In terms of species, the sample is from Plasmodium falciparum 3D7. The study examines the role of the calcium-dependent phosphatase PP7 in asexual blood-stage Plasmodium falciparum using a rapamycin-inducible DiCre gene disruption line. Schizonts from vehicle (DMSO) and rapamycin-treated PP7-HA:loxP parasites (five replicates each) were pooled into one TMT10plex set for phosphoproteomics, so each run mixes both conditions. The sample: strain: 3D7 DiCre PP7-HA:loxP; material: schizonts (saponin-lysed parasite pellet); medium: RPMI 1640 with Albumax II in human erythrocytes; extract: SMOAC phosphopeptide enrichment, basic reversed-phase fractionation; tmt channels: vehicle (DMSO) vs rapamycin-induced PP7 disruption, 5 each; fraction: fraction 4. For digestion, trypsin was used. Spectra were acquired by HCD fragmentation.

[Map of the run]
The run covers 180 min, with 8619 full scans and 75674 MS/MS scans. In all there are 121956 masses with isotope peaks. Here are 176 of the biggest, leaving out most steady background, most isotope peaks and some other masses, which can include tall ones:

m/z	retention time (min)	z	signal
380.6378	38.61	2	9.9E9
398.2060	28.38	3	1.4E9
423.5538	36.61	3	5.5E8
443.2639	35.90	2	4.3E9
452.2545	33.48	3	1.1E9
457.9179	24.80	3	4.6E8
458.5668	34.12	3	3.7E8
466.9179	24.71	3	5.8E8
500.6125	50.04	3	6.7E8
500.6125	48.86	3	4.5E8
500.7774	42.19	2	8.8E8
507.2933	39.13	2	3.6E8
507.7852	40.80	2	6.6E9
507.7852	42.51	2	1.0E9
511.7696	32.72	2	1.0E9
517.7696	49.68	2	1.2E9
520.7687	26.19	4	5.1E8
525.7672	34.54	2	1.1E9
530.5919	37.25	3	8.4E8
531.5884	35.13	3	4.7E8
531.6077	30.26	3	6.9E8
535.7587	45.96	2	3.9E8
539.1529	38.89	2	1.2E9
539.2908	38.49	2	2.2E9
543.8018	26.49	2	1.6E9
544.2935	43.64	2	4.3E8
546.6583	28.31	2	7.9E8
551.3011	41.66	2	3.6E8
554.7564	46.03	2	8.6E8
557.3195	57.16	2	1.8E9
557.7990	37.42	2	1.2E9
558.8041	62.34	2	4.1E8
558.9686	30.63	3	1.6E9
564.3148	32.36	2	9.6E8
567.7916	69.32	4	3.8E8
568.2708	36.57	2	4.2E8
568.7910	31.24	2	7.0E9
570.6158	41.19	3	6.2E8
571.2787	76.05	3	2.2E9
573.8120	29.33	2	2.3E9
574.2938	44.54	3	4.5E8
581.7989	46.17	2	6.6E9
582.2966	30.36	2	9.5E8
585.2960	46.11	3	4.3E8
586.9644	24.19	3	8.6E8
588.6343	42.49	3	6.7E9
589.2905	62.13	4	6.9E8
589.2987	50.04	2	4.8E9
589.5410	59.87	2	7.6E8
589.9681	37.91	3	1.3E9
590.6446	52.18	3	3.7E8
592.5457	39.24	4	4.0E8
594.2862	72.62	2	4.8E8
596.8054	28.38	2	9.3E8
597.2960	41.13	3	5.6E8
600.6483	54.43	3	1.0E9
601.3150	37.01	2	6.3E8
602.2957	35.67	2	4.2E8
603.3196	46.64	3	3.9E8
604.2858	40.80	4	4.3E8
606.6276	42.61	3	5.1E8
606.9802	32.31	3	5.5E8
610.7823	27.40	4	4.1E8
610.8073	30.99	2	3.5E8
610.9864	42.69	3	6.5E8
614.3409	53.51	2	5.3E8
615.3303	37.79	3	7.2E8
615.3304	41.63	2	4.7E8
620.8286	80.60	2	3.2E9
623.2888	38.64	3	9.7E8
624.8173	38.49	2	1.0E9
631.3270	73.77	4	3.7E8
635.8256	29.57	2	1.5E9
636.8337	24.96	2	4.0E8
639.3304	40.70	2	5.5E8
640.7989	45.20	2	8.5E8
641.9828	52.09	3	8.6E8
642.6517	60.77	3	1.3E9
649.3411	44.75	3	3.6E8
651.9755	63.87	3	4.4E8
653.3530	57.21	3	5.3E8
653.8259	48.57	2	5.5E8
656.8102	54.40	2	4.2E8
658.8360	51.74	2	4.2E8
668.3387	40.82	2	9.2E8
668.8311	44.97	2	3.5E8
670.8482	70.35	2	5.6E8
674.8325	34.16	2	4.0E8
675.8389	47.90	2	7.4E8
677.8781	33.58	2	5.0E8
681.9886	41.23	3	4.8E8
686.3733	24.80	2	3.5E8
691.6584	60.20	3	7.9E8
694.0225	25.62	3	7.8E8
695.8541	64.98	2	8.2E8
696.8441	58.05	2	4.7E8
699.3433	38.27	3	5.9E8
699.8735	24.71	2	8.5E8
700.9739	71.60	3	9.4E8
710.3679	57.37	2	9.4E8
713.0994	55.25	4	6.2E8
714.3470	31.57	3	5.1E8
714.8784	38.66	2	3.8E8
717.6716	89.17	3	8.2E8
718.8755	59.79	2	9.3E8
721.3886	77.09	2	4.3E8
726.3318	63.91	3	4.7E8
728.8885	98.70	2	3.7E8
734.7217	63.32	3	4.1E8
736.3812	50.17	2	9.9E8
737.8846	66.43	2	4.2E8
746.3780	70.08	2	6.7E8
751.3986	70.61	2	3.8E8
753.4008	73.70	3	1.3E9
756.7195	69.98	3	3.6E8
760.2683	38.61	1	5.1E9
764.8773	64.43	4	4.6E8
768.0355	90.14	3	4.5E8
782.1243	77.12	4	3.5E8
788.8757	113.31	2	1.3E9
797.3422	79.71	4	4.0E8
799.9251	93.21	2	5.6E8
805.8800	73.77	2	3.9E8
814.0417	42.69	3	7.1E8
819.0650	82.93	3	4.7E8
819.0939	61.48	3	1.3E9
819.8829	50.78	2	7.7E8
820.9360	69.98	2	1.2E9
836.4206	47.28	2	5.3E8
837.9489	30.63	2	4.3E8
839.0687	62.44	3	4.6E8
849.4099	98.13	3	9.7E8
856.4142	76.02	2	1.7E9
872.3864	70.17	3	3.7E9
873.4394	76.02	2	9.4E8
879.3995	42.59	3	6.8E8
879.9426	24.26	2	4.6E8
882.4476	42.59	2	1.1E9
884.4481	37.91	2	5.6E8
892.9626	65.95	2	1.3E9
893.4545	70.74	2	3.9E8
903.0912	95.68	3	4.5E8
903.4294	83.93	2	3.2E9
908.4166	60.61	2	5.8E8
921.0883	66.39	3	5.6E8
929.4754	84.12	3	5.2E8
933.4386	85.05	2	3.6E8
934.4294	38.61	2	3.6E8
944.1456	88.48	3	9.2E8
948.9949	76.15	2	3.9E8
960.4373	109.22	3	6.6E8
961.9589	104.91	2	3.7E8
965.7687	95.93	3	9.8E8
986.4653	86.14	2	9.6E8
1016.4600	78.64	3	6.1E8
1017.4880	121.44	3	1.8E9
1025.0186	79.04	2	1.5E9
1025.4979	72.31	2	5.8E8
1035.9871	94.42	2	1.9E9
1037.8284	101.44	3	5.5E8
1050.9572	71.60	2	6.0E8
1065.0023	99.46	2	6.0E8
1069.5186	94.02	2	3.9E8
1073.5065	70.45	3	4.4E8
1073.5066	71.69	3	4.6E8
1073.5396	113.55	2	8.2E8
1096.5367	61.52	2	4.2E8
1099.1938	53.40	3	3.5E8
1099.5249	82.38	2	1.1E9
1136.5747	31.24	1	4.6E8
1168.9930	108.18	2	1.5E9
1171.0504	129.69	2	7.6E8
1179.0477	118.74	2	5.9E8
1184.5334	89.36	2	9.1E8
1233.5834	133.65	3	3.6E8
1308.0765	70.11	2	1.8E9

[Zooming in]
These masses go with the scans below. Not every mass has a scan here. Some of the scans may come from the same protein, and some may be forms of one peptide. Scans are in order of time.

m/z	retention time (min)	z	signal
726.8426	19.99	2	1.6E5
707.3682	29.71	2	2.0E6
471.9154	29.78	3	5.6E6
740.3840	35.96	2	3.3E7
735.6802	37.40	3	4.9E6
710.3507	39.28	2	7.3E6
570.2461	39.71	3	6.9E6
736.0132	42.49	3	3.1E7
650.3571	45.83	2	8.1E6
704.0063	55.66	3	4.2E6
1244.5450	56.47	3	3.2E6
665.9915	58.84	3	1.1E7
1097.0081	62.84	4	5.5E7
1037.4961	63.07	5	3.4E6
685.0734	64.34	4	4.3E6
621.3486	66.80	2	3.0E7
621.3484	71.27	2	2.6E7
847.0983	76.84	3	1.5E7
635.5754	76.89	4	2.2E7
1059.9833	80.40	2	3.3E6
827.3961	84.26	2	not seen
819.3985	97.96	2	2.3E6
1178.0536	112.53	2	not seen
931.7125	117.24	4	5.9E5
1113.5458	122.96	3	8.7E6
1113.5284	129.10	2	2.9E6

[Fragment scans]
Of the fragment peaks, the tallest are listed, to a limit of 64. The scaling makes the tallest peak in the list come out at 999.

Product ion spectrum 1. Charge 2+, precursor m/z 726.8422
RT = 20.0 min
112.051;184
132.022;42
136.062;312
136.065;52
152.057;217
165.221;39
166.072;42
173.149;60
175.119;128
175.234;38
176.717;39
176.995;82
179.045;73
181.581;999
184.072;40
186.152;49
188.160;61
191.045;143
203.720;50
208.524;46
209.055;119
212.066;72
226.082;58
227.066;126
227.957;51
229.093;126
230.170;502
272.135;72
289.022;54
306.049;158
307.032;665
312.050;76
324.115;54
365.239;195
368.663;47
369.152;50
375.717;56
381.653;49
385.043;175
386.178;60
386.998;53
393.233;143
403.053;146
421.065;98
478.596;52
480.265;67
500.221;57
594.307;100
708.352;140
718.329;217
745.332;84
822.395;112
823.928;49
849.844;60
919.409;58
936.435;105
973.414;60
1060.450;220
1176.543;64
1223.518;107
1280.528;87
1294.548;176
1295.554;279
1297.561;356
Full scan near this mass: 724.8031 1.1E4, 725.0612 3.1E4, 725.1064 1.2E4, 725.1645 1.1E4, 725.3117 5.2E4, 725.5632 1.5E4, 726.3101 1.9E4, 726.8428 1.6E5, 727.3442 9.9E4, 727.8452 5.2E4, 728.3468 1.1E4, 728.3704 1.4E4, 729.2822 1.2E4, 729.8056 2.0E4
Assignments: y1 +R 175.119, y6 745.332, y8 +NN 973.414, y9 +S 1060.450, b1 +(+229.16)-Y 393.233, b2 +S 480.265, b3 +N 594.307, b4 +N 708.352, b5 +N 822.395, b6 +N 936.435, y2-17 272.135, y3-17 386.178, y4-17 500.221, b6-17 919.409, a1 365.239, precursor-17(2+) 718.329, whole tag 230.170
Proposed sequence: (+229.16)-YSNNNNNNNR [high]

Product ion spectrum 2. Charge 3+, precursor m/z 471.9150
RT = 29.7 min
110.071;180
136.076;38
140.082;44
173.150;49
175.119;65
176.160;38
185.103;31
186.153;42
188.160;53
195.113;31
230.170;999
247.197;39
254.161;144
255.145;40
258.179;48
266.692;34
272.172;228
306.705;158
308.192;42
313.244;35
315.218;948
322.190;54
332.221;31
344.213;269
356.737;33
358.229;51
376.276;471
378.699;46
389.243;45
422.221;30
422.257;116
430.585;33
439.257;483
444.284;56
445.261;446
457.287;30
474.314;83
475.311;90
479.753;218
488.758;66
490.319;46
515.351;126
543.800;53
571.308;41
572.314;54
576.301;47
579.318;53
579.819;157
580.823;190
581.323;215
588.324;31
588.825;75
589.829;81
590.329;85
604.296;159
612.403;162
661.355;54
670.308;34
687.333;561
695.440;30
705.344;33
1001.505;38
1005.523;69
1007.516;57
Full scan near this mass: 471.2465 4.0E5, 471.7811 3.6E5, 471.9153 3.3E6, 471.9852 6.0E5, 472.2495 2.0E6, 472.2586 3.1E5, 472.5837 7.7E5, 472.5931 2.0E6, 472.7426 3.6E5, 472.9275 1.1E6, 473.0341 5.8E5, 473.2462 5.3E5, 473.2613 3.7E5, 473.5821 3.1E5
Assignments: y1 +K(+229.16) 376.276, y2(2+) +R 266.692, y3(2+) +P 315.218, b1 +(+229.16)-N 344.213, b3 +EM 604.296, y2-17 515.351, y2-17(2+) 258.179, y3-17 612.403, y3-17(2+) 306.705, y4-98(2+) 356.737, y5-98(2+) 422.257, b4-98 687.333, a2 445.261, a3 576.301, precursor-98(3+) 439.257, PR internal 254.161, whole tag 230.170
Proposed sequence: (+229.16)-NEMT(+79.97)PRK(+229.16) [high]

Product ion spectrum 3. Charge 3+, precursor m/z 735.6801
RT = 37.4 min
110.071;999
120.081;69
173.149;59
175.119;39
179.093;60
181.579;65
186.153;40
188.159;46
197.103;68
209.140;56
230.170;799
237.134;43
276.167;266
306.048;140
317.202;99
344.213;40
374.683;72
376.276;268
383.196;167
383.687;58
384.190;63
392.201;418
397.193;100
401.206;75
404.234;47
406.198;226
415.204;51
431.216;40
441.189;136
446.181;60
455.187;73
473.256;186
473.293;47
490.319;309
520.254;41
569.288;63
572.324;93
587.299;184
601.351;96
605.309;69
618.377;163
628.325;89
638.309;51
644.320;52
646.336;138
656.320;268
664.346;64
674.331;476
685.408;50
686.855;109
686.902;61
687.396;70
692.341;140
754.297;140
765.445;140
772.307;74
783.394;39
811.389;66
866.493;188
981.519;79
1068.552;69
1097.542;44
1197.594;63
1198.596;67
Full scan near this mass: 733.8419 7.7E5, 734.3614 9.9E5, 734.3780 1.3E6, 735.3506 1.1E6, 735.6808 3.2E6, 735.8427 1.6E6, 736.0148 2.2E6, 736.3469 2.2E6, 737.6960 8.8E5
Assignments: y1 +K(+229.16) 376.276, y2 +N 490.319, y3 +Q 618.377, y4 +F 765.445, y5 +T 866.493, b1 +(+229.16)-S 317.202, b2 +S 404.234, b5 +S(+79.97)NS 772.307, b6(2+) +H 455.187, y2-17 473.293, y3-17 601.351, b3-98 473.256, b4-98 587.299, b5-98 674.331, b5-18 754.297, b6-98 811.389, b6-98(2+) 406.198, b6-18(2+) 446.181, b8-98(2+) 520.254, HV-28 internal 209.140, HV internal 237.134, H immonium 110.071, F immonium 120.081, whole tag 230.170
Proposed sequence: (+229.16)-SSS(+79.97)NSHVESNTFQNK(+229.16) as its M+1 isotope [low]; else (+229.16)-SSSNS(+79.97)HVESNTFQNK(+229.16) as its M+1 isotope [very low]; else (+229.16)-SSSNSHVES(+79.97)N(+0.98)TFQNK(+229.16) [very low]

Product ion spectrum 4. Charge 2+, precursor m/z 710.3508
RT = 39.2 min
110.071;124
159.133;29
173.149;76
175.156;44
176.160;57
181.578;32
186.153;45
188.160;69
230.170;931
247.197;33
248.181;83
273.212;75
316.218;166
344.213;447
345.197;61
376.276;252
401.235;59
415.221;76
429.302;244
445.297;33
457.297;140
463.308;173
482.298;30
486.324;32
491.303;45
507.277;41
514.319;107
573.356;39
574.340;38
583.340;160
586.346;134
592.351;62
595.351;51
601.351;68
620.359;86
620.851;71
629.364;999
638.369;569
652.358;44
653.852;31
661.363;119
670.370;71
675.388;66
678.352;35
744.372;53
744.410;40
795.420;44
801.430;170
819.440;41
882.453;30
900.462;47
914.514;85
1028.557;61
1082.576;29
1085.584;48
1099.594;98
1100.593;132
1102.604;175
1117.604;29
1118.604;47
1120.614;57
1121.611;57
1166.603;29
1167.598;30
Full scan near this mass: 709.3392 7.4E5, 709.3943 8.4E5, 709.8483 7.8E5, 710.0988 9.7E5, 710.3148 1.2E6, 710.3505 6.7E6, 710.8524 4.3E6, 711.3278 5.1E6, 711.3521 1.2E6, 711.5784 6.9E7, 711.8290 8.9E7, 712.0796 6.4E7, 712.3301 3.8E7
Assignments: y1 +K(+229.16) 376.276, y2 +S 463.308, y3 +E 592.351, b1 +(+229.16)-N 344.213, b2 +I 457.297, b3 +G 514.319, y2-18 445.297, y3-18 574.340, y4-64 675.388, b4-98 583.340, a1 316.218, a2 429.302, a3 486.324, precursor-98(2+) 661.363, precursor-64(2+) 678.352, whole tag 230.170
Proposed sequence: (+229.16)-NIGS(+79.97)M(+15.99)ESK(+229.16) [high]

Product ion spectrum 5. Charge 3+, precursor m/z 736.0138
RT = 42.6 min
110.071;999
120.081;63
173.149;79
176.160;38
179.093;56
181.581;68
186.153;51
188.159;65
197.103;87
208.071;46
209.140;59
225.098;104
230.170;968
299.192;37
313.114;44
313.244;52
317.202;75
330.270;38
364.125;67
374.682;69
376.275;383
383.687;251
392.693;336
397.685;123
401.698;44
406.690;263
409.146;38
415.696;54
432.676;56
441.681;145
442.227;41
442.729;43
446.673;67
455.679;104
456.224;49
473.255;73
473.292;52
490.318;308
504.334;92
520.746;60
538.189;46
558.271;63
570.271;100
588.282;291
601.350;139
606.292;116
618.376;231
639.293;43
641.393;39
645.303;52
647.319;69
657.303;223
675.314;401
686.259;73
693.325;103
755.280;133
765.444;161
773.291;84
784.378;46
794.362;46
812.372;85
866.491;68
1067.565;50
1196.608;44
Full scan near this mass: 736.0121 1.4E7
Assignments: y1 +K(+229.16) 376.275, y2 +N 490.318, y3 +Q 618.376, y4 +F 765.444, y5 +T 866.491, y7 +SN 1067.565, y8 +E 1196.608, b1 +(+229.16)-S 317.202, b4 +SS(+79.97)N(+0.98) 686.259, b5 +S 773.291, b6(2+) +H 455.679, y2-17 473.292, y3-17 601.350, b3-98 473.255, b4-98 588.282, b5-98 675.314, b5-18 755.280, b6-98 812.372, b6-98(2+) 406.690, b6-18(2+) 446.673, b7-98(2+) 456.224, b8-98(2+) 520.746, SH-28 internal 197.103, SH internal 225.098, H immonium 110.071, F immonium 120.081, whole tag 230.170
Proposed sequence: (+229.16)-SSS(+79.97)N(+0.98)SHVESNTFQNK(+229.16) as its M+1 isotope [fairly high]

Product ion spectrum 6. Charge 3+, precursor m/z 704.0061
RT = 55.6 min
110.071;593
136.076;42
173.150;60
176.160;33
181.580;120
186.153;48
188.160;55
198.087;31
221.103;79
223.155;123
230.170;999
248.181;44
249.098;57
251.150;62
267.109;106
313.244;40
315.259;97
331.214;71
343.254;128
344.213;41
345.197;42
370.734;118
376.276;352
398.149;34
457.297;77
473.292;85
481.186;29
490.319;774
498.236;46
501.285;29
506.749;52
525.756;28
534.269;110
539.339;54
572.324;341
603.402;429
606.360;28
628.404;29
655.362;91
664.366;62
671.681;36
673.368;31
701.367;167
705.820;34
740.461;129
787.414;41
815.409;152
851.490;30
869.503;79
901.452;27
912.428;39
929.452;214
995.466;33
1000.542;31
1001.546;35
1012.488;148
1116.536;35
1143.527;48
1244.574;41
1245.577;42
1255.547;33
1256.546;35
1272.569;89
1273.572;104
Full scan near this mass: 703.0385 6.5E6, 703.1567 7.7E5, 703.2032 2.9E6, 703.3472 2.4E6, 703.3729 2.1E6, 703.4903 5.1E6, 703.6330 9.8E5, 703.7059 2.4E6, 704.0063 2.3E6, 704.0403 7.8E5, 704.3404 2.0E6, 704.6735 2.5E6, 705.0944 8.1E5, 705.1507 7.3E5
Assignments: y1 +K(+229.16) 376.276, y2 +N 490.319, y3 +I 603.402, y4 +H 740.461, y4(2+) 370.734, y5 +E 869.503, y6 +M 1000.542, b1 +(+229.16)-I 343.254, b2 +N 457.297, b3 +D 572.324, b4 +E 701.367, b5 +N 815.409, b6 +N 929.452, y2-17 473.292, y5-18 851.490, b6-17 912.428, b7-98 1012.488, b8-98 1143.527, b9-98 1272.569, a1 315.259, a4 673.368, a5 787.414, a6 901.452, HI-28 internal 223.155, EH-18 internal 249.098, HI internal 251.150, EH internal 267.109, MEH internal 398.149, H immonium 110.071, whole tag 230.170, y6 iso1 1001.546, b9-98 iso1 1273.572
Proposed sequence: (+229.16)-INDENNT(+79.97)MEHINK(+229.16) [high]

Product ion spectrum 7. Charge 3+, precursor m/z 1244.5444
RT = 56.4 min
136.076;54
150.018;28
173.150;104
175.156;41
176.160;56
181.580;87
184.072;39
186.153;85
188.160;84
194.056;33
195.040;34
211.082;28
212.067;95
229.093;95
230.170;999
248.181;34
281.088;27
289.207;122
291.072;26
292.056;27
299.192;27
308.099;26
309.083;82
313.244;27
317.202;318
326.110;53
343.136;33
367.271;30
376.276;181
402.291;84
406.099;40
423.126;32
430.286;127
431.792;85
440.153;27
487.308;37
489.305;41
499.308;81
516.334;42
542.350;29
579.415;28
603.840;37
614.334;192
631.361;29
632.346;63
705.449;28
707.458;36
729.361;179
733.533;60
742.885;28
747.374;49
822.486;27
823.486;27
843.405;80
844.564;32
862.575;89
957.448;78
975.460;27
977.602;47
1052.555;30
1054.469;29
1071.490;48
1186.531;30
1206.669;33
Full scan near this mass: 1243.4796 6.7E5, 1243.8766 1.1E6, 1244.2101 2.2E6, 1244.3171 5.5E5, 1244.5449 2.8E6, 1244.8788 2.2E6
Assignments: y1 +K(+229.16) 376.276, y3 +K(+229.16)E 862.575, y3(2+) 431.792, y4 +D 977.602, y4(2+) 489.305, y2-18 487.308, y3-18 844.564, Y immonium 136.076, whole tag 230.170
Proposed sequence: (+229.16)-NNK(+229.16)C(+57.02)VNY(+79.97)NDYNNDDY(+79.97)DDDK(+229.16)EK(+229.16) [very low]; else (+229.16)-NNK(+229.16)C(+57.02)VNYNDY(+79.97)NNDDY(+79.97)DDDK(+229.16)EK(+229.16) [very low]; else (+229.16)-NNK(+229.16)C(+57.02)VNY(+79.97)NDY(+79.97)NNDDYDDDK(+229.16)EK(+229.16) [very low]

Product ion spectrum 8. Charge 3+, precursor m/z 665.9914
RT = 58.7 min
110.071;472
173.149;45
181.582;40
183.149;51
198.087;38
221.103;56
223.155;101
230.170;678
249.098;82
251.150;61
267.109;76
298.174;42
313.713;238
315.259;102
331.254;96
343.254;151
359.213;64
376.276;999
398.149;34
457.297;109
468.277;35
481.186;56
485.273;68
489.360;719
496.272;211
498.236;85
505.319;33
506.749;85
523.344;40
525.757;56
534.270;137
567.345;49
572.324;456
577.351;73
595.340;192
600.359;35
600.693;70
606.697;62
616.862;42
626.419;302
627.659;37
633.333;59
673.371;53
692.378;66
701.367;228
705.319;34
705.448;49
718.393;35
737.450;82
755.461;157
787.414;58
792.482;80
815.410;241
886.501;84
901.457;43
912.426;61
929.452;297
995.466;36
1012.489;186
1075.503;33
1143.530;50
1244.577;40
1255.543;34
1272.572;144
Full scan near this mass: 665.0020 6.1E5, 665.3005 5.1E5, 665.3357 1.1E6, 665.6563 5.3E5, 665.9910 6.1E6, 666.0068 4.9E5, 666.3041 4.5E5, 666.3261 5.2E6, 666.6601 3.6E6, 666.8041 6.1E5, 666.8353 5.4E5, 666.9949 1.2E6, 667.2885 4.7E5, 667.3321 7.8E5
Assignments: y1 +K(+229.16) 376.276, y2 +I 489.360, y3 +H 626.419, y3(2+) 313.713, y4 +E 755.461, y5 +M 886.501, b1 +(+229.16)-I 343.254, b2 +N 457.297, b3 +D 572.324, b4 +E 701.367, b5 +N 815.410, b6 +N 929.452, y4-18 737.450, y6-98(2+) 485.273, b6-17 912.426, b7-98 1012.489, b8-98 1143.530, b9-98 1272.572, b10-98(2+) 705.319, a1 315.259, a4 673.371, a5 787.414, a6 901.457, precursor-98(3+) 633.333, HI-28 internal 223.155, EH-18 internal 249.098, HI internal 251.150, EH internal 267.109, MEH internal 398.149, H immonium 110.071, whole tag 230.170
Proposed sequence: (+229.16)-INDENNT(+79.97)MEHIK(+229.16) [high]

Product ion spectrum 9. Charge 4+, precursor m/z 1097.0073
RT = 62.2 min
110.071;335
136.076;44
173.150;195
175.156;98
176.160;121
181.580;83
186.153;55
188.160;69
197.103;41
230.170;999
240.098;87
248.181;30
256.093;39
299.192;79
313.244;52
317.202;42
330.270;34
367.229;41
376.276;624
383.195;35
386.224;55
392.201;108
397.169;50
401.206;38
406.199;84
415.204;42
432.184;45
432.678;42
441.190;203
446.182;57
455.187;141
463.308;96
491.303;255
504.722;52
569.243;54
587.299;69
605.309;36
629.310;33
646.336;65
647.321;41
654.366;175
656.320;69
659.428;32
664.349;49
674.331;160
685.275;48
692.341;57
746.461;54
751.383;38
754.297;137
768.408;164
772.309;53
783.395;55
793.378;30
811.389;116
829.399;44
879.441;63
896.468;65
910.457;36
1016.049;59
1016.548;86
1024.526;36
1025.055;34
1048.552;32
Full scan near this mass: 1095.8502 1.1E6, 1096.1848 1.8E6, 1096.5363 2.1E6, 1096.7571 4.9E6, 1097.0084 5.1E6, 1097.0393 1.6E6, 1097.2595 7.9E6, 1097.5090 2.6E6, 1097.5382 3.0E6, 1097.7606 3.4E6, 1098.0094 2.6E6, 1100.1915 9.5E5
Assignments: y1 +K(+229.16) 376.276, y2 +D 491.303, y3 +Y 654.366, y4 +N 768.408, y5 +Q 896.468, y6 +Q 1024.526, y9(2+) +SAE 656.320, b1 +(+229.16)-S(+79.97) 397.169, b4 +SSN 685.275, b5 +S 772.309, b6(2+) +H 455.187, b7(2+) +V 504.722, b8(2+) +E 569.243, y4-17 751.383, y5-17 879.441, y9-18(2+) 647.321, b2-98 386.224, b4-98 587.299, b5-98 674.331, b5-18 754.297, b6-98 811.389, b6-98(2+) 406.199, b6-18(2+) 446.182, b7-98 910.457, H immonium 110.071, Y immonium 136.076, whole tag 230.170
Proposed sequence: (+229.16)-S(+79.97)SSNSHVESNTFQNK(+229.16)EETEVNADSAEQQNYDK(+229.16) as its M+1 isotope [low]; else (+229.16)-SS(+79.97)SNSHVESNTFQNK(+229.16)EETEVNADSAEQQNYDK(+229.16) as its M+1 isotope [very low]; else (+229.16)-SSS(+79.97)NSHVESNTFQNK(+229.16)EETEVNADSAEQQNYDK(+229.16) as its M+1 isotope [very low]

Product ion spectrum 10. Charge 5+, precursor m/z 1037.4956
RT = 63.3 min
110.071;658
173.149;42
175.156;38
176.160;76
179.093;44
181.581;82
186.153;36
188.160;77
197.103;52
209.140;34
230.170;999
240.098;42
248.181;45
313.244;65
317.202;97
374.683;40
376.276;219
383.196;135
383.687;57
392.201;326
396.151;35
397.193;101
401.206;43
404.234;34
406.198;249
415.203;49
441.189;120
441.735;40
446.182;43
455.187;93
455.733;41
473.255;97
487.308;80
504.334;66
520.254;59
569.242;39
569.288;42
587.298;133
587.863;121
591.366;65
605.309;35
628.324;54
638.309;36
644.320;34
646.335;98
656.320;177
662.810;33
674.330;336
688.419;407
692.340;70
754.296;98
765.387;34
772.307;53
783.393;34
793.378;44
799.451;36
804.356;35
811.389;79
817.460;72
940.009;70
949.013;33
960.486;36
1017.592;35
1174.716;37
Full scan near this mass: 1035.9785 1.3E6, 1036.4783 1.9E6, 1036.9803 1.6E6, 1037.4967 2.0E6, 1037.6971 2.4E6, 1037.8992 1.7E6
Assignments: y1 +K(+229.16) 376.276, y2 +Q 504.334, y3 +S 591.366, y4 +P 688.419, y5 +E 817.460, y6 +K(+229.16) 1174.716, y6(2+) 587.863, b1 +(+229.16)-S 317.202, b2 +S 404.234, b5 +S(+79.97)NS 772.307, b6(2+) +H 455.187, b8(2+) +VE 569.242, y2-17 487.308, y5-18 799.451, b3-98 473.255, b4-98 587.298, b5-98 674.330, b5-18 754.296, b6-98 811.389, b6-98(2+) 406.198, b6-18(2+) 446.182, b7-98(2+) 455.733, b8-98(2+) 520.254, H immonium 110.071, whole tag 230.170
Proposed sequence: (+229.16)-SSS(+79.97)NSHVESNTFQNK(+229.16)EETEVNADSAEQQNYDK(+229.16)EPSQK(+229.16) as its M+1 isotope [medium]; else (+229.16)-SSSNS(+79.97)HVESNTFQNK(+229.16)EETEVNADSAEQQNYDK(+229.16)EPSQK(+229.16) as its M+1 isotope [very low]

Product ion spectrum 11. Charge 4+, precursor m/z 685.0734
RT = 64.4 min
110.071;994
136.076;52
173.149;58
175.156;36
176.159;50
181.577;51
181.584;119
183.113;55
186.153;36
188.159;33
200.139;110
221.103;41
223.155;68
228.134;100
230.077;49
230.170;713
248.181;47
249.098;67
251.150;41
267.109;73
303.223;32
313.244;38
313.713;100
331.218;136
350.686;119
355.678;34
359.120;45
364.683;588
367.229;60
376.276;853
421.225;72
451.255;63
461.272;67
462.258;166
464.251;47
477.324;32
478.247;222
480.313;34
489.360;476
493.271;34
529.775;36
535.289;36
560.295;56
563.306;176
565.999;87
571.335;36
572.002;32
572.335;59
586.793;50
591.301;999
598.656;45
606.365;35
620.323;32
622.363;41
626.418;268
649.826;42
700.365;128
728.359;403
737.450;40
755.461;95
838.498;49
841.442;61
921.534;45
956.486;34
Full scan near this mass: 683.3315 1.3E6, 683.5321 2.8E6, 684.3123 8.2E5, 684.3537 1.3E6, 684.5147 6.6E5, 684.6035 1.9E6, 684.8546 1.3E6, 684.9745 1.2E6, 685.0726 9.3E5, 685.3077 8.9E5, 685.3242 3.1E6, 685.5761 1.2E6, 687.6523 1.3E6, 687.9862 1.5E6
Against scan 8, this peptide measures about 741.31 Da heavier. Shared peaks include that scan's y1, y2, y3, y3(2+) and y4.
Assignments: y1 +K(+229.16) 376.276, y2 +I 489.360, y3 +H 626.418, y3(2+) 313.713, y4 +E 755.461, b1 +(+229.16)-T 331.218, b2 +M 462.258, b3 +E 591.301, b4 +H 728.359, b4(2+) 364.683, b5 +I 841.442, b5(2+) 421.225, b6(2+) +N 478.247, y4-18 737.450, y5-64 838.498, y6-98(2+) 493.271, b4-18(2+) 355.678, a1 303.223, a3 563.306, a4 700.365, IN-28 internal 200.139, HI-28 internal 223.155, IN internal 228.134, ND internal 230.077, EH-18 internal 249.098, HI internal 251.150, EH internal 267.109, NDE internal 359.120, H immonium 110.071, whole tag 230.170
Proposed sequence: (+229.16)-TMEHININDENNT(+79.97)M(+15.99)EHIK(+229.16) [high]

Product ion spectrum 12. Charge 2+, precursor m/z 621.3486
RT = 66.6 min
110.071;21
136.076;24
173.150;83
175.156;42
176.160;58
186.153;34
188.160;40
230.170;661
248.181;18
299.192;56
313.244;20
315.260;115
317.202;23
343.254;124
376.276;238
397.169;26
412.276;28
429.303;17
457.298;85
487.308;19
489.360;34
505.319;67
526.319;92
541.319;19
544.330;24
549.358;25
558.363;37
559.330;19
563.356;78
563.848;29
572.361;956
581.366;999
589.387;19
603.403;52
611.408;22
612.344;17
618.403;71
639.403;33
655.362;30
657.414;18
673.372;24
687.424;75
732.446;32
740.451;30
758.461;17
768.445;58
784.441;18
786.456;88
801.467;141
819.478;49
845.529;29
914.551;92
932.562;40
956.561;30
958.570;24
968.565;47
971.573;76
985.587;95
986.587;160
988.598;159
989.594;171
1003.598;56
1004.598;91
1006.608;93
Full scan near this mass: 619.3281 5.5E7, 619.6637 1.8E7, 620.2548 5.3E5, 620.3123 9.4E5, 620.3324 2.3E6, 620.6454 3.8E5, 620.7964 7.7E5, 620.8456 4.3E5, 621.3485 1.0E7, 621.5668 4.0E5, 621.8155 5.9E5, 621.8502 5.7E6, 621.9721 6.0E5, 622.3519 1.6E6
Assignments: y1 +K(+229.16) 376.276, y4 +AGV 603.403, y5 +E 732.446, y6 +I 845.529, b1 +(+229.16)-S(+79.97) 397.169, b2-98 412.276, b3-98 541.319, b6-98 768.445, precursor-98(2+) 572.361, precursor-18(2+) 612.344, whole tag 230.170
Proposed sequence: (+229.16)-S(+79.97)IEAGVK(+229.16) [high]

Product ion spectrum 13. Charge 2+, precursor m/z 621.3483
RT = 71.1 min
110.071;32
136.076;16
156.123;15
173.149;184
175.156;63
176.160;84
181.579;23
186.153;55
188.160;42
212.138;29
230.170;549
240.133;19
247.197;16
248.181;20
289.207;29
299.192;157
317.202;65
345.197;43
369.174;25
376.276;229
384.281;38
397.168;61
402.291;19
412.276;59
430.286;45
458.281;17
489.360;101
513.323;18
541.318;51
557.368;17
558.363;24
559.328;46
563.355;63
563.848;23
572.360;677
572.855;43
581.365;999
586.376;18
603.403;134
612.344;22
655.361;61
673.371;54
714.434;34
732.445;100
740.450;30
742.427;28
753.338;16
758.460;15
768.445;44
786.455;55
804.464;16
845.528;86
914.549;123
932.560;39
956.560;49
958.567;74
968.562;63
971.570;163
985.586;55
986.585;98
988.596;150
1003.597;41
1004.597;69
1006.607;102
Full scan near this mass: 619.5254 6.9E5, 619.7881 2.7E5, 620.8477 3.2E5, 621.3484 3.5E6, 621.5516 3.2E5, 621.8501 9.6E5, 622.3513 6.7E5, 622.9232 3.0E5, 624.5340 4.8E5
Same precursor as scan 12, but 4 min later. The peaks in common include that scan's b1, y1, y4, y5 and y6.
Assignments: y1 +K(+229.16) 376.276, y4 +AGV 603.403, y5 +E 732.445, y6 +I 845.528, b1 +(+229.16)-S(+79.97) 397.168, y4-17 586.376, y5-18 714.434, b2-98 412.276, b3-98 541.318, b6-98 768.445, a1 369.174, precursor-98(2+) 572.360, precursor-18(2+) 612.344, whole tag 230.170
Proposed sequence: (+229.16)-S(+79.97)IEAGVK(+229.16) [high]

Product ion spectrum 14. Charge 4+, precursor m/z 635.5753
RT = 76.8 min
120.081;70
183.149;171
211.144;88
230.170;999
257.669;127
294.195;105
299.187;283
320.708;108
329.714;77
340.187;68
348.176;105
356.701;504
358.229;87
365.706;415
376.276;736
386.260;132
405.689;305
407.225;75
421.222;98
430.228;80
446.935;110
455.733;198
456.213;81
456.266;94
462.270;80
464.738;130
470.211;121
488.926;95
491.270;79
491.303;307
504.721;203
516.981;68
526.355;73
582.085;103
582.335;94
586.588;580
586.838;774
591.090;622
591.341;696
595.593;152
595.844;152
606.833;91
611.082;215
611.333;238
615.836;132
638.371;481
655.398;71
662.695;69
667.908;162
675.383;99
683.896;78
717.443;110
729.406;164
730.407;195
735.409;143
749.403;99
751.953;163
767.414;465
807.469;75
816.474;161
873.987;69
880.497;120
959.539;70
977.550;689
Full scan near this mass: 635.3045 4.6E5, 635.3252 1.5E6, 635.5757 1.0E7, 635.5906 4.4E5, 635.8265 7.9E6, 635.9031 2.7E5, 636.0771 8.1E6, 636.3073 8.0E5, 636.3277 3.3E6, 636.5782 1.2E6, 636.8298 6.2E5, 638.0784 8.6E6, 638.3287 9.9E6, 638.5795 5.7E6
Assignments: y1 +K(+229.16) 376.276, y2 +D 491.303, y3 +F 638.371, y4 +E 767.414, y5 +I 880.497, y6 +P 977.550, y7(2+) +K(+229.16) 667.908, y8(2+) +V 717.443, b1 +(+229.16)-Q 358.229, b2(2+) +R 257.669, b3(2+) +T(+79.97) 348.176, b4(2+) +D 405.689, b5(2+) +E 470.211, y4-18 749.403, y6-18 959.539, y9-98(2+) 751.953, y10-98(2+) 816.474, y11-98(2+) 873.987, b3-98(2+) 299.187, b4-98(2+) 356.701, b5-98(2+) 421.222, b6-98(2+) 504.721, precursor-98(4+) 611.082, PI-28 internal 183.149, PI internal 211.144, PIE internal 340.187, F immonium 120.081, whole tag 230.170, precursor-98(4+) iso1 611.333
Proposed sequence: (+229.16)-QRT(+79.97)DES(+79.97)VK(+229.16)PIEFDK(+229.16) [high]

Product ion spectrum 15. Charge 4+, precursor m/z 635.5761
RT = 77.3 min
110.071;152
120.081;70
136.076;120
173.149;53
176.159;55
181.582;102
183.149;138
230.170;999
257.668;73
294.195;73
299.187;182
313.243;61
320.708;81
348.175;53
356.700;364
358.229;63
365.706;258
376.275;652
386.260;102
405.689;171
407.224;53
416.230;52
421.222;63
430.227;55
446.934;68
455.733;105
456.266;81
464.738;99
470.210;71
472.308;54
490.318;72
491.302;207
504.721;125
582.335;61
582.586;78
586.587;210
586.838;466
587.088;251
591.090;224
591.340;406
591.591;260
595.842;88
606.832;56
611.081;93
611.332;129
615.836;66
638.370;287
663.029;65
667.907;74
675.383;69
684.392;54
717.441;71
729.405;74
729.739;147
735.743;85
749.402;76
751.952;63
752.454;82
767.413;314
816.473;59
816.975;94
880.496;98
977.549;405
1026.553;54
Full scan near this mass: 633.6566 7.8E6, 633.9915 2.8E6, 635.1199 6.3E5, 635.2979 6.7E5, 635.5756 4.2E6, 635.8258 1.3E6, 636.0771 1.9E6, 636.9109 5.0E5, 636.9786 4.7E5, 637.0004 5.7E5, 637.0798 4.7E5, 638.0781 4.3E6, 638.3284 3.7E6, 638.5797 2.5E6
The same precursor as scan 14. The peaks in common include scan 14's y1, y2, y3, y4, y5, y6, y7(2+) and y8(2+).
Assignments: y1 +K(+229.16) 376.275, y2 +D 491.302, y3 +F 638.370, y4 +E 767.413, y5 +I 880.496, y6 +P 977.549, y7(2+) +K(+229.16) 667.907, y8(2+) +V 717.441, b1 +(+229.16)-Q 358.229, b2(2+) +R 257.668, b3(2+) +T(+79.97) 348.175, b4(2+) +D 405.689, b5(2+) +E 470.210, y4-18 749.402, y9-98(2+) 751.952, y10-98(2+) 816.473, b3-98(2+) 299.187, b4-98(2+) 356.700, b5-98(2+) 421.222, b6-98(2+) 504.721, precursor-98(4+) 611.081, F immonium 120.081, whole tag 230.170, precursor-98(4+) iso1 611.332, y9-98(2+) iso1 752.454, y10-98(2+) iso1 816.975
Proposed sequence: (+229.16)-QRT(+79.97)DES(+79.97)VK(+229.16)PIEFDK(+229.16) [high]

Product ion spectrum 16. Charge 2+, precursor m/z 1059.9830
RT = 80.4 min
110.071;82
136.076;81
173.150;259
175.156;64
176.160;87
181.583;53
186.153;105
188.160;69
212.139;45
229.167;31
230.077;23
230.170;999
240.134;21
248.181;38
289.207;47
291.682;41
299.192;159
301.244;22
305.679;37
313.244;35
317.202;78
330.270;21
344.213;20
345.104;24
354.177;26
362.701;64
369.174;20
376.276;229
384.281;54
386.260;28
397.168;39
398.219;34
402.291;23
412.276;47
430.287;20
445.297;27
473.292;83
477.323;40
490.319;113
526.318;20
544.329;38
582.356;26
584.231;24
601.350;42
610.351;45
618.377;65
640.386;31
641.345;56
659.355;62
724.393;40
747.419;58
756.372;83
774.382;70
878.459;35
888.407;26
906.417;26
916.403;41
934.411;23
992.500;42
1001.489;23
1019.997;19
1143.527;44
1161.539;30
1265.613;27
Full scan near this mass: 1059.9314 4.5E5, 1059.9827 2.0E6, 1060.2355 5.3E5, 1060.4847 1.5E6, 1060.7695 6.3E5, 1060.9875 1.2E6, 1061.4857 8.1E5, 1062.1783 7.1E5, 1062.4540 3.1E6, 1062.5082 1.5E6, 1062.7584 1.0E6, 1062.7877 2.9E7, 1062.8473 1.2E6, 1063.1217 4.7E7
Assignments: y1 +K(+229.16) 376.276, y2 +N 490.319, y3 +Q 618.377, y4 +E 747.419, y5 +M 878.459, y6 +N 992.500, y8 +C(+57.02)L 1265.613, b1 +(+229.16)-S(+79.97) 397.168, y2-17 473.292, y3-17 601.350, b2-98 412.276, b3-98 526.318, b4-98 641.345, b5-98 756.372, b6-98 916.403, b8-98 1143.527, a1 369.174, NDD internal 345.104, whole tag 230.170
Proposed sequence: (+229.16)-S(+79.97)LNDDC(+57.02)LNMEQNK(+229.16) [high]

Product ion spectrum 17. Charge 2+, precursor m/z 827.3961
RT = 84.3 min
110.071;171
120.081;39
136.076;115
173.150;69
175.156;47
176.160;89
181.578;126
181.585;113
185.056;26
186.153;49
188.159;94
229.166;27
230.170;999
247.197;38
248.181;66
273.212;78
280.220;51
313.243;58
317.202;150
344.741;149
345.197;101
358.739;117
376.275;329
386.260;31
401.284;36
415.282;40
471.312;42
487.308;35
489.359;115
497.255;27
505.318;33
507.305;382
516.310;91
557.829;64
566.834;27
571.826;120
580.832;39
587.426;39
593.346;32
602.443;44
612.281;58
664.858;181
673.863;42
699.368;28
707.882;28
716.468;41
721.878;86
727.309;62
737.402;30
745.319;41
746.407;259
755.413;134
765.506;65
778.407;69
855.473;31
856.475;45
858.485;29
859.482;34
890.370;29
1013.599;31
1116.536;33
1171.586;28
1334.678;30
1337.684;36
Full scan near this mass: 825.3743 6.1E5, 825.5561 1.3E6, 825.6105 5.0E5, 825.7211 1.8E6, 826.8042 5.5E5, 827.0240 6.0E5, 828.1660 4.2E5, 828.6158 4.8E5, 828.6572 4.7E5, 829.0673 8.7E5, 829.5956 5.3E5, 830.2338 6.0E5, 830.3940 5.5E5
Assignments: y1 +K(+229.16) 376.275, y2 +I 489.359, y3 +I 602.443, y4 +Y 765.506, b1 +(+229.16)-D 345.197, a1 317.202, precursor-98(2+) 778.407, Y immonium 136.076, whole tag 230.170
Proposed sequence: (+229.16)-DM(+15.99)S(+79.97)DDYIIK(+229.16) [fairly high]

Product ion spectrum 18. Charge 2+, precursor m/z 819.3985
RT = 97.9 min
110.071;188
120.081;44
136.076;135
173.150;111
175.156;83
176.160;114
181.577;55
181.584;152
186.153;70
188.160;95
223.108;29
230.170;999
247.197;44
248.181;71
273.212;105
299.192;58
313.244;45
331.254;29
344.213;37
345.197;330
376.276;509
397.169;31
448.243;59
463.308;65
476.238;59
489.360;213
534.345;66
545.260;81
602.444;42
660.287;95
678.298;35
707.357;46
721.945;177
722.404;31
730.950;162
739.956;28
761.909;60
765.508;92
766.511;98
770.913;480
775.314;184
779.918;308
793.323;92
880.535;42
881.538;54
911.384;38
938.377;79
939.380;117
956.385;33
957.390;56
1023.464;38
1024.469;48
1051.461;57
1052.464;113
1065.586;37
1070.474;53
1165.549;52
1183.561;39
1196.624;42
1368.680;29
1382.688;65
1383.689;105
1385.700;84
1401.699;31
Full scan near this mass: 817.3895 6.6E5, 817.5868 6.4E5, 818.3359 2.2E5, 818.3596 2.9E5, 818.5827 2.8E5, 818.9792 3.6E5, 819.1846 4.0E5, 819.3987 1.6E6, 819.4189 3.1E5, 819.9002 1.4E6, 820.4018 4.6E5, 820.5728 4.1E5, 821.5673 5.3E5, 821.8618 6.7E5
Compared with scan 17, this peptide measures about 16.00 Da lighter. Shared peaks include scan 17's b1, y1, y2, y3 and y4.
Assignments: y1 +K(+229.16) 376.276, y2 +I 489.360, y3 +I 602.444, y4 +Y 765.508, y5 +D 880.535, b1 +(+229.16)-D 345.197, b2 +M 476.238, b3-98 545.260, b4-98 660.287, b5-98 775.314, b6-98 938.377, b7-98 1051.461, a2 448.243, Y immonium 136.076, whole tag 230.170
Proposed sequence: (+229.16)-DMS(+79.97)DDYIIK(+229.16) [high]

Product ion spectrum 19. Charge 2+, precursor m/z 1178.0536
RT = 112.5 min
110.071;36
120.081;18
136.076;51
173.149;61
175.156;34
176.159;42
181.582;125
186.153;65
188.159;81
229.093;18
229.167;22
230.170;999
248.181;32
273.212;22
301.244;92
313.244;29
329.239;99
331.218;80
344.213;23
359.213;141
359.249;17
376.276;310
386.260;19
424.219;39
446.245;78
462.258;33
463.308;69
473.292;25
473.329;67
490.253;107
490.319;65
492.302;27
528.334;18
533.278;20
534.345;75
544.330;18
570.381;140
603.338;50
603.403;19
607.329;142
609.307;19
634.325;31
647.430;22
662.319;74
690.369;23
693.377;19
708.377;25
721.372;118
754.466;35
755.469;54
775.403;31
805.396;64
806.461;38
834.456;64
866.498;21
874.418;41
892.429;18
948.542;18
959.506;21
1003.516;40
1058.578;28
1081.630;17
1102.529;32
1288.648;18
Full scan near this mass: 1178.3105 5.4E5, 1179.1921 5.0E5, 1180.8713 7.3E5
Assignments: y1 +K(+229.16) 376.276, y2 +N 490.319, y3 +L 603.403, b1 +(+229.16)-V 329.239, b2 +Y 492.302, b3 +D 607.329, b4 +N 721.372, b5 +I 834.456, y1-17 359.249, y2-17 473.292, b7-17 1058.578, a1 301.244, a4 693.377, a5 806.461, Y immonium 136.076, whole tag 230.170
Proposed sequence: (+229.16)-VYDNIIQS(+79.97)DS(+79.97)NNLNK(+229.16) [high]

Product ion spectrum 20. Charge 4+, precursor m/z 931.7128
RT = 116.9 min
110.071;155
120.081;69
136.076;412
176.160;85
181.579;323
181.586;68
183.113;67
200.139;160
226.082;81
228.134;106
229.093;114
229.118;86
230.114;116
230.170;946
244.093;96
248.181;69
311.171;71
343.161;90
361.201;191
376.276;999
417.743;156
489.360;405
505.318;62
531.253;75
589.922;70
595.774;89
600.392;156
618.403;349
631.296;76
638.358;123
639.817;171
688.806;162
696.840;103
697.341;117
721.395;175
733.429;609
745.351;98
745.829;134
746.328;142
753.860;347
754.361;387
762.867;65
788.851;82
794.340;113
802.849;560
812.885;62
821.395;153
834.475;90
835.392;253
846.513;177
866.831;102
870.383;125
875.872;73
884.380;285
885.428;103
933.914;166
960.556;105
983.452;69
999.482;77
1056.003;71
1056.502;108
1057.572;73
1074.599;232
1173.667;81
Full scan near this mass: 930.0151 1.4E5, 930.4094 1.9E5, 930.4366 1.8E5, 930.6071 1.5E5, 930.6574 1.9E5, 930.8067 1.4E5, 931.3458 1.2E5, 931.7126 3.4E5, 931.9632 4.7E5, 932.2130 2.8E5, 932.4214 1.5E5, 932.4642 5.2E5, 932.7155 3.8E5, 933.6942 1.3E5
Assignments: y1 +K(+229.16) 376.276, y2 +I 489.360, y3 +E 618.403, y4 +D 733.429, y5 +I 846.513, y6 +N 960.556, y7 +N 1074.599, y8 +V 1173.667, b3 +(+229.16)-HRD 638.358, b6(2+) +T(+79.97)IE 531.253, b7(2+) +E 595.774, b8(2+) +A 631.296, b9(2+) +D 688.806, b10(2+) +N 745.829, b11(2+) +N 802.849, b12(2+) +Y 884.380, b12(3+) 589.922, b13(2+) +V 933.914, b14(2+) +V 983.452, y3-18 600.392, y7-17 1057.572, b2-18 505.318, b3-17(2+) 311.171, b4-98 721.395, b4-98(2+) 361.201, b5-98 834.475, b5-98(2+) 417.743, b9-98(2+) 639.817, b10-98(2+) 696.840, b11-98(2+) 753.860, b11-17(2+) 794.340, b12-98(2+) 835.392, b12-17(2+) 875.872, b16-98(2+) 1056.003, NI-28 internal 200.139, EN-18 internal 226.082, NI internal 228.134, NN internal 229.093, VE internal 229.118, TQ internal 230.114, EN internal 244.093, VEN internal 343.161, H immonium 110.071, Y immonium 136.076, whole tag 230.170, b10-98(2+) iso1 697.341, b10(2+) iso1 746.328, b11-98(2+) iso1 754.361, b16-98(2+) iso1 1056.502
Proposed sequence: (+229.16)-HRDT(+79.97)IEEADNNYVVENITQVNNIDEIK(+229.16) [high]

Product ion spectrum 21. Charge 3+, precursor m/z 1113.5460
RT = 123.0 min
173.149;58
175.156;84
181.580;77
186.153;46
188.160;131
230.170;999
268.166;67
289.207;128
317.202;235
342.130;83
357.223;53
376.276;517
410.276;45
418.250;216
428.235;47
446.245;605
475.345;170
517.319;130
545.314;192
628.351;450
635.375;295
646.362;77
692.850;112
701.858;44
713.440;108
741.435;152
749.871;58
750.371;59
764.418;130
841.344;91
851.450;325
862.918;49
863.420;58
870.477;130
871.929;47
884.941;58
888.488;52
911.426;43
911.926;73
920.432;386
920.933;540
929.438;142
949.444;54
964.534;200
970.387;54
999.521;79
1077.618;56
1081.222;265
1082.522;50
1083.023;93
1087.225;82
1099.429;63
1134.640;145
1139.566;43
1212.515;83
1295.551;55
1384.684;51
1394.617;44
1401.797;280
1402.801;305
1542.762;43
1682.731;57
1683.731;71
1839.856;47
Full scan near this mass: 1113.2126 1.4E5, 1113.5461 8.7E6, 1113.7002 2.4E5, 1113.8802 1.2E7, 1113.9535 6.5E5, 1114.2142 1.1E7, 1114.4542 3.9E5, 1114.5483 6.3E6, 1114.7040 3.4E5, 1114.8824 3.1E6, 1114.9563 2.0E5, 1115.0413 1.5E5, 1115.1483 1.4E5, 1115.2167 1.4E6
Assignments: y1 +K(+229.16) 376.276, y2 +V 475.345, y3 +C(+57.02) 635.375, y4 +E 764.418, y5 +S 851.450, y6 +L 964.534, y7 +L 1077.618, y8 +G 1134.640, y11 +GPL 1401.797, b1 +(+229.16)-S 317.202, b2 +E 446.245, b3 +V 545.314, b2-18 428.235, b4-98 628.351, b5-98 741.435, b6-98 870.477, b7-98 999.521, b10-98 1384.684, b10-98(2+) 692.850, b11-98(2+) 749.871, b13-98(2+) 862.918, b14-98 1839.856, b14-98(2+) 920.432, b18-98(2+) 1082.522, a1 289.207, a2 418.250, a3 517.319, GPL internal 268.166, PED internal 342.130, whole tag 230.170, b11-98(2+) iso1 750.371, b13-98(2+) iso1 863.420, b14-98(2+) iso1 920.933, b18-98(2+) iso1 1083.023, y11 iso1 1402.801
Proposed sequence: (+229.16)-SEVT(+79.97)IEENRDNPEDGPLGLLSEC(+57.02)VK(+229.16) [high]

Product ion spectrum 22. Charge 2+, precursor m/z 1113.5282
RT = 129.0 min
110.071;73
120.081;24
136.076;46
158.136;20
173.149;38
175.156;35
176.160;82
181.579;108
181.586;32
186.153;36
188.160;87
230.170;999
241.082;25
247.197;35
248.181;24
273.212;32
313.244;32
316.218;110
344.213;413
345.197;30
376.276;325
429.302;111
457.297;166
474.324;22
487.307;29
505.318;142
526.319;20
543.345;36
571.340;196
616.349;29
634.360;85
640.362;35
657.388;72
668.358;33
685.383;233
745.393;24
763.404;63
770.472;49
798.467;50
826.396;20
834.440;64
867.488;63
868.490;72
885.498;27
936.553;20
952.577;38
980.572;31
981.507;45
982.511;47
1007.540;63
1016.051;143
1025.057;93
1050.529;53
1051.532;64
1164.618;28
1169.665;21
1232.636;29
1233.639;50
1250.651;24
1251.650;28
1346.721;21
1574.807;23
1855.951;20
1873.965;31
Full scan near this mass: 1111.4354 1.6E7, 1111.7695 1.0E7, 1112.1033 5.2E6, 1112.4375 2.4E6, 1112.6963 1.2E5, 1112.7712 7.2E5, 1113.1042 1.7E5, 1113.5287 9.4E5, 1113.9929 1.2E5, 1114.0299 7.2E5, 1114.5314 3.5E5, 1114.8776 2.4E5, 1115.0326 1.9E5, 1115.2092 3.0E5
Assignments: y1 +K(+229.16) 376.276, y2 +E 505.318, y3 +E 634.360, y4 +E 763.404, y5 +A 834.440, y6 +F 981.507, b1 +(+229.16)-N 344.213, b2 +L 457.297, b3 +N 571.340, b4 +N 685.383, b5 +I 798.467, y2-18 487.307, y3-18 616.349, y4-18 745.393, y7-98 1050.529, b4-17 668.358, b6-98 867.488, b7-98 980.572, a1 316.218, a2 429.302, a3 543.345, a4 657.388, a5 770.472, F immonium 120.081, whole tag 230.170, y6 iso1 982.511, y7-98 iso1 1051.532
Proposed sequence: (+229.16)-NLNNIS(+79.97)IS(+79.97)FAEEEK(+229.16) [high]

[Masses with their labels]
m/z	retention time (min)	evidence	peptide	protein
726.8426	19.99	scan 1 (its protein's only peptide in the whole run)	(+229.16)-YSNNNNNNNR	ABC1 family, putative (Q8IAT7) (rests on one peptide)
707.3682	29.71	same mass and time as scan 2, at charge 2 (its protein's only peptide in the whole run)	(+229.16)-NEMT(+79.97)PRK(+229.16)	Vacuole membrane protein 1, putative (Q8IK92) (rests on one peptide)
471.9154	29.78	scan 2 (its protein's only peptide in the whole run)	(+229.16)-NEMT(+79.97)PRK(+229.16)	Vacuole membrane protein 1, putative (Q8IK92) (rests on one peptide)
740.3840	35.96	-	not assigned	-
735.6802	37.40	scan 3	(+229.16)-SSS(+79.97)NSHVESNTFQNK(+229.16) as its M+1 isotope (modification uncertain)	Uncharacterized protein (Q8IDG9)
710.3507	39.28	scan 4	(+229.16)-NIGS(+79.97)M(+15.99)ESK(+229.16)	Uncharacterized protein (Q8IJK5)
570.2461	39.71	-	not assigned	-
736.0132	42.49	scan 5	(+229.16)-SSS(+79.97)N(+0.98)SHVESNTFQNK(+229.16) as its M+1 isotope	Uncharacterized protein (Q8IDG9)
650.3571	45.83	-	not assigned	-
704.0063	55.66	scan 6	(+229.16)-INDENNT(+79.97)MEHINK(+229.16)	Uncharacterized protein (Q8IJK5)
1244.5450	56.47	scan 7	(+229.16)-NNK(+229.16)C(+57.02)VNY(+79.97)NDYNNDDY(+79.97)DDDK(+229.16)EK(+229.16) (only a guess)	Protein kinase, putative (Q8ILH9), if the peptide is right
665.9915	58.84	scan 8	(+229.16)-INDENNT(+79.97)MEHIK(+229.16)	Uncharacterized protein (Q8IJK5)
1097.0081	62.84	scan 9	(+229.16)-S(+79.97)SSNSHVESNTFQNK(+229.16)EETEVNADSAEQQNYDK(+229.16) as its M+1 isotope (site uncertain)	Uncharacterized protein (Q8IDG9)
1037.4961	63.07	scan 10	(+229.16)-SSS(+79.97)NSHVESNTFQNK(+229.16)EETEVNADSAEQQNYDK(+229.16)EPSQK(+229.16) as its M+1 isotope (uncertain)	Uncharacterized protein (Q8IDG9), if the peptide is right
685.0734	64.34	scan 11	(+229.16)-TMEHININDENNT(+79.97)M(+15.99)EHIK(+229.16)	Uncharacterized protein (Q8IJK5)
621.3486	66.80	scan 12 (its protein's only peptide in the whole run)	(+229.16)-S(+79.97)IEAGVK(+229.16)	rif40 (rests on one peptide)
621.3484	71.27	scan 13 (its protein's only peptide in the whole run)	(+229.16)-S(+79.97)IEAGVK(+229.16)	rif40 (rests on one peptide)
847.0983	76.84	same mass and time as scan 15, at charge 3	(+229.16)-QRT(+79.97)DES(+79.97)VK(+229.16)PIEFDK(+229.16)	E1 ubiquitin-activating enzyme (Q8I5F9)
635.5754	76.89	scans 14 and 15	(+229.16)-QRT(+79.97)DES(+79.97)VK(+229.16)PIEFDK(+229.16)	E1 ubiquitin-activating enzyme (Q8I5F9)
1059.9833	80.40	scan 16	(+229.16)-S(+79.97)LNDDC(+57.02)LNMEQNK(+229.16)	Uncharacterized protein (Q8IJK5)
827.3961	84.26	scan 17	(+229.16)-DM(+15.99)S(+79.97)DDYIIK(+229.16)	Protein kinase, putative (Q8ILH9)
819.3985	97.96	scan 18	(+229.16)-DMS(+79.97)DDYIIK(+229.16)	Protein kinase, putative (Q8ILH9)
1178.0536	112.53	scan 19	(+229.16)-VYDNIIQS(+79.97)DS(+79.97)NNLNK(+229.16)	Uncharacterized protein (Q8IJK5)
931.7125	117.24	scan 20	(+229.16)-HRDT(+79.97)IEEADNNYVVENITQVNNIDEIK(+229.16)	Uncharacterized protein (Q8IJK5)
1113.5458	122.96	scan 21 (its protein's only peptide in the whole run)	(+229.16)-SEVT(+79.97)IEENRDNPEDGPLGLLSEC(+57.02)VK(+229.16)	Small nuclear ribonucleoprotein Sm D2 (O96265) (rests on one peptide)
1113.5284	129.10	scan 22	(+229.16)-NLNNIS(+79.97)IS(+79.97)FAEEEK(+229.16)	E1 ubiquitin-activating enzyme (Q8I5F9)

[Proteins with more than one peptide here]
- Scans 3, 5 and 9: 2 peptides of Uncharacterized protein (PF3D7_1353100, Q8IDG9). These scans cover residues 121-152 of its 285 residues. Scan 10 may belong here too.
- Scans 4, 6, 8, 11, 16, 19 and 20: 7 peptides of Uncharacterized protein (PF3D7_1019700, Q8IJK5). These scans cover residues 126-138, 398-424, 600-614, 890-901, 932-949, 974-986 and 991-998 of its 1074 residues.
- Scans 14, 15 and 22: 2 peptides of E1 ubiquitin-activating enzyme (PF3D7_1225800, Q8I5F9). These scans cover residues 11-24 and 868-881 of its 1140 residues.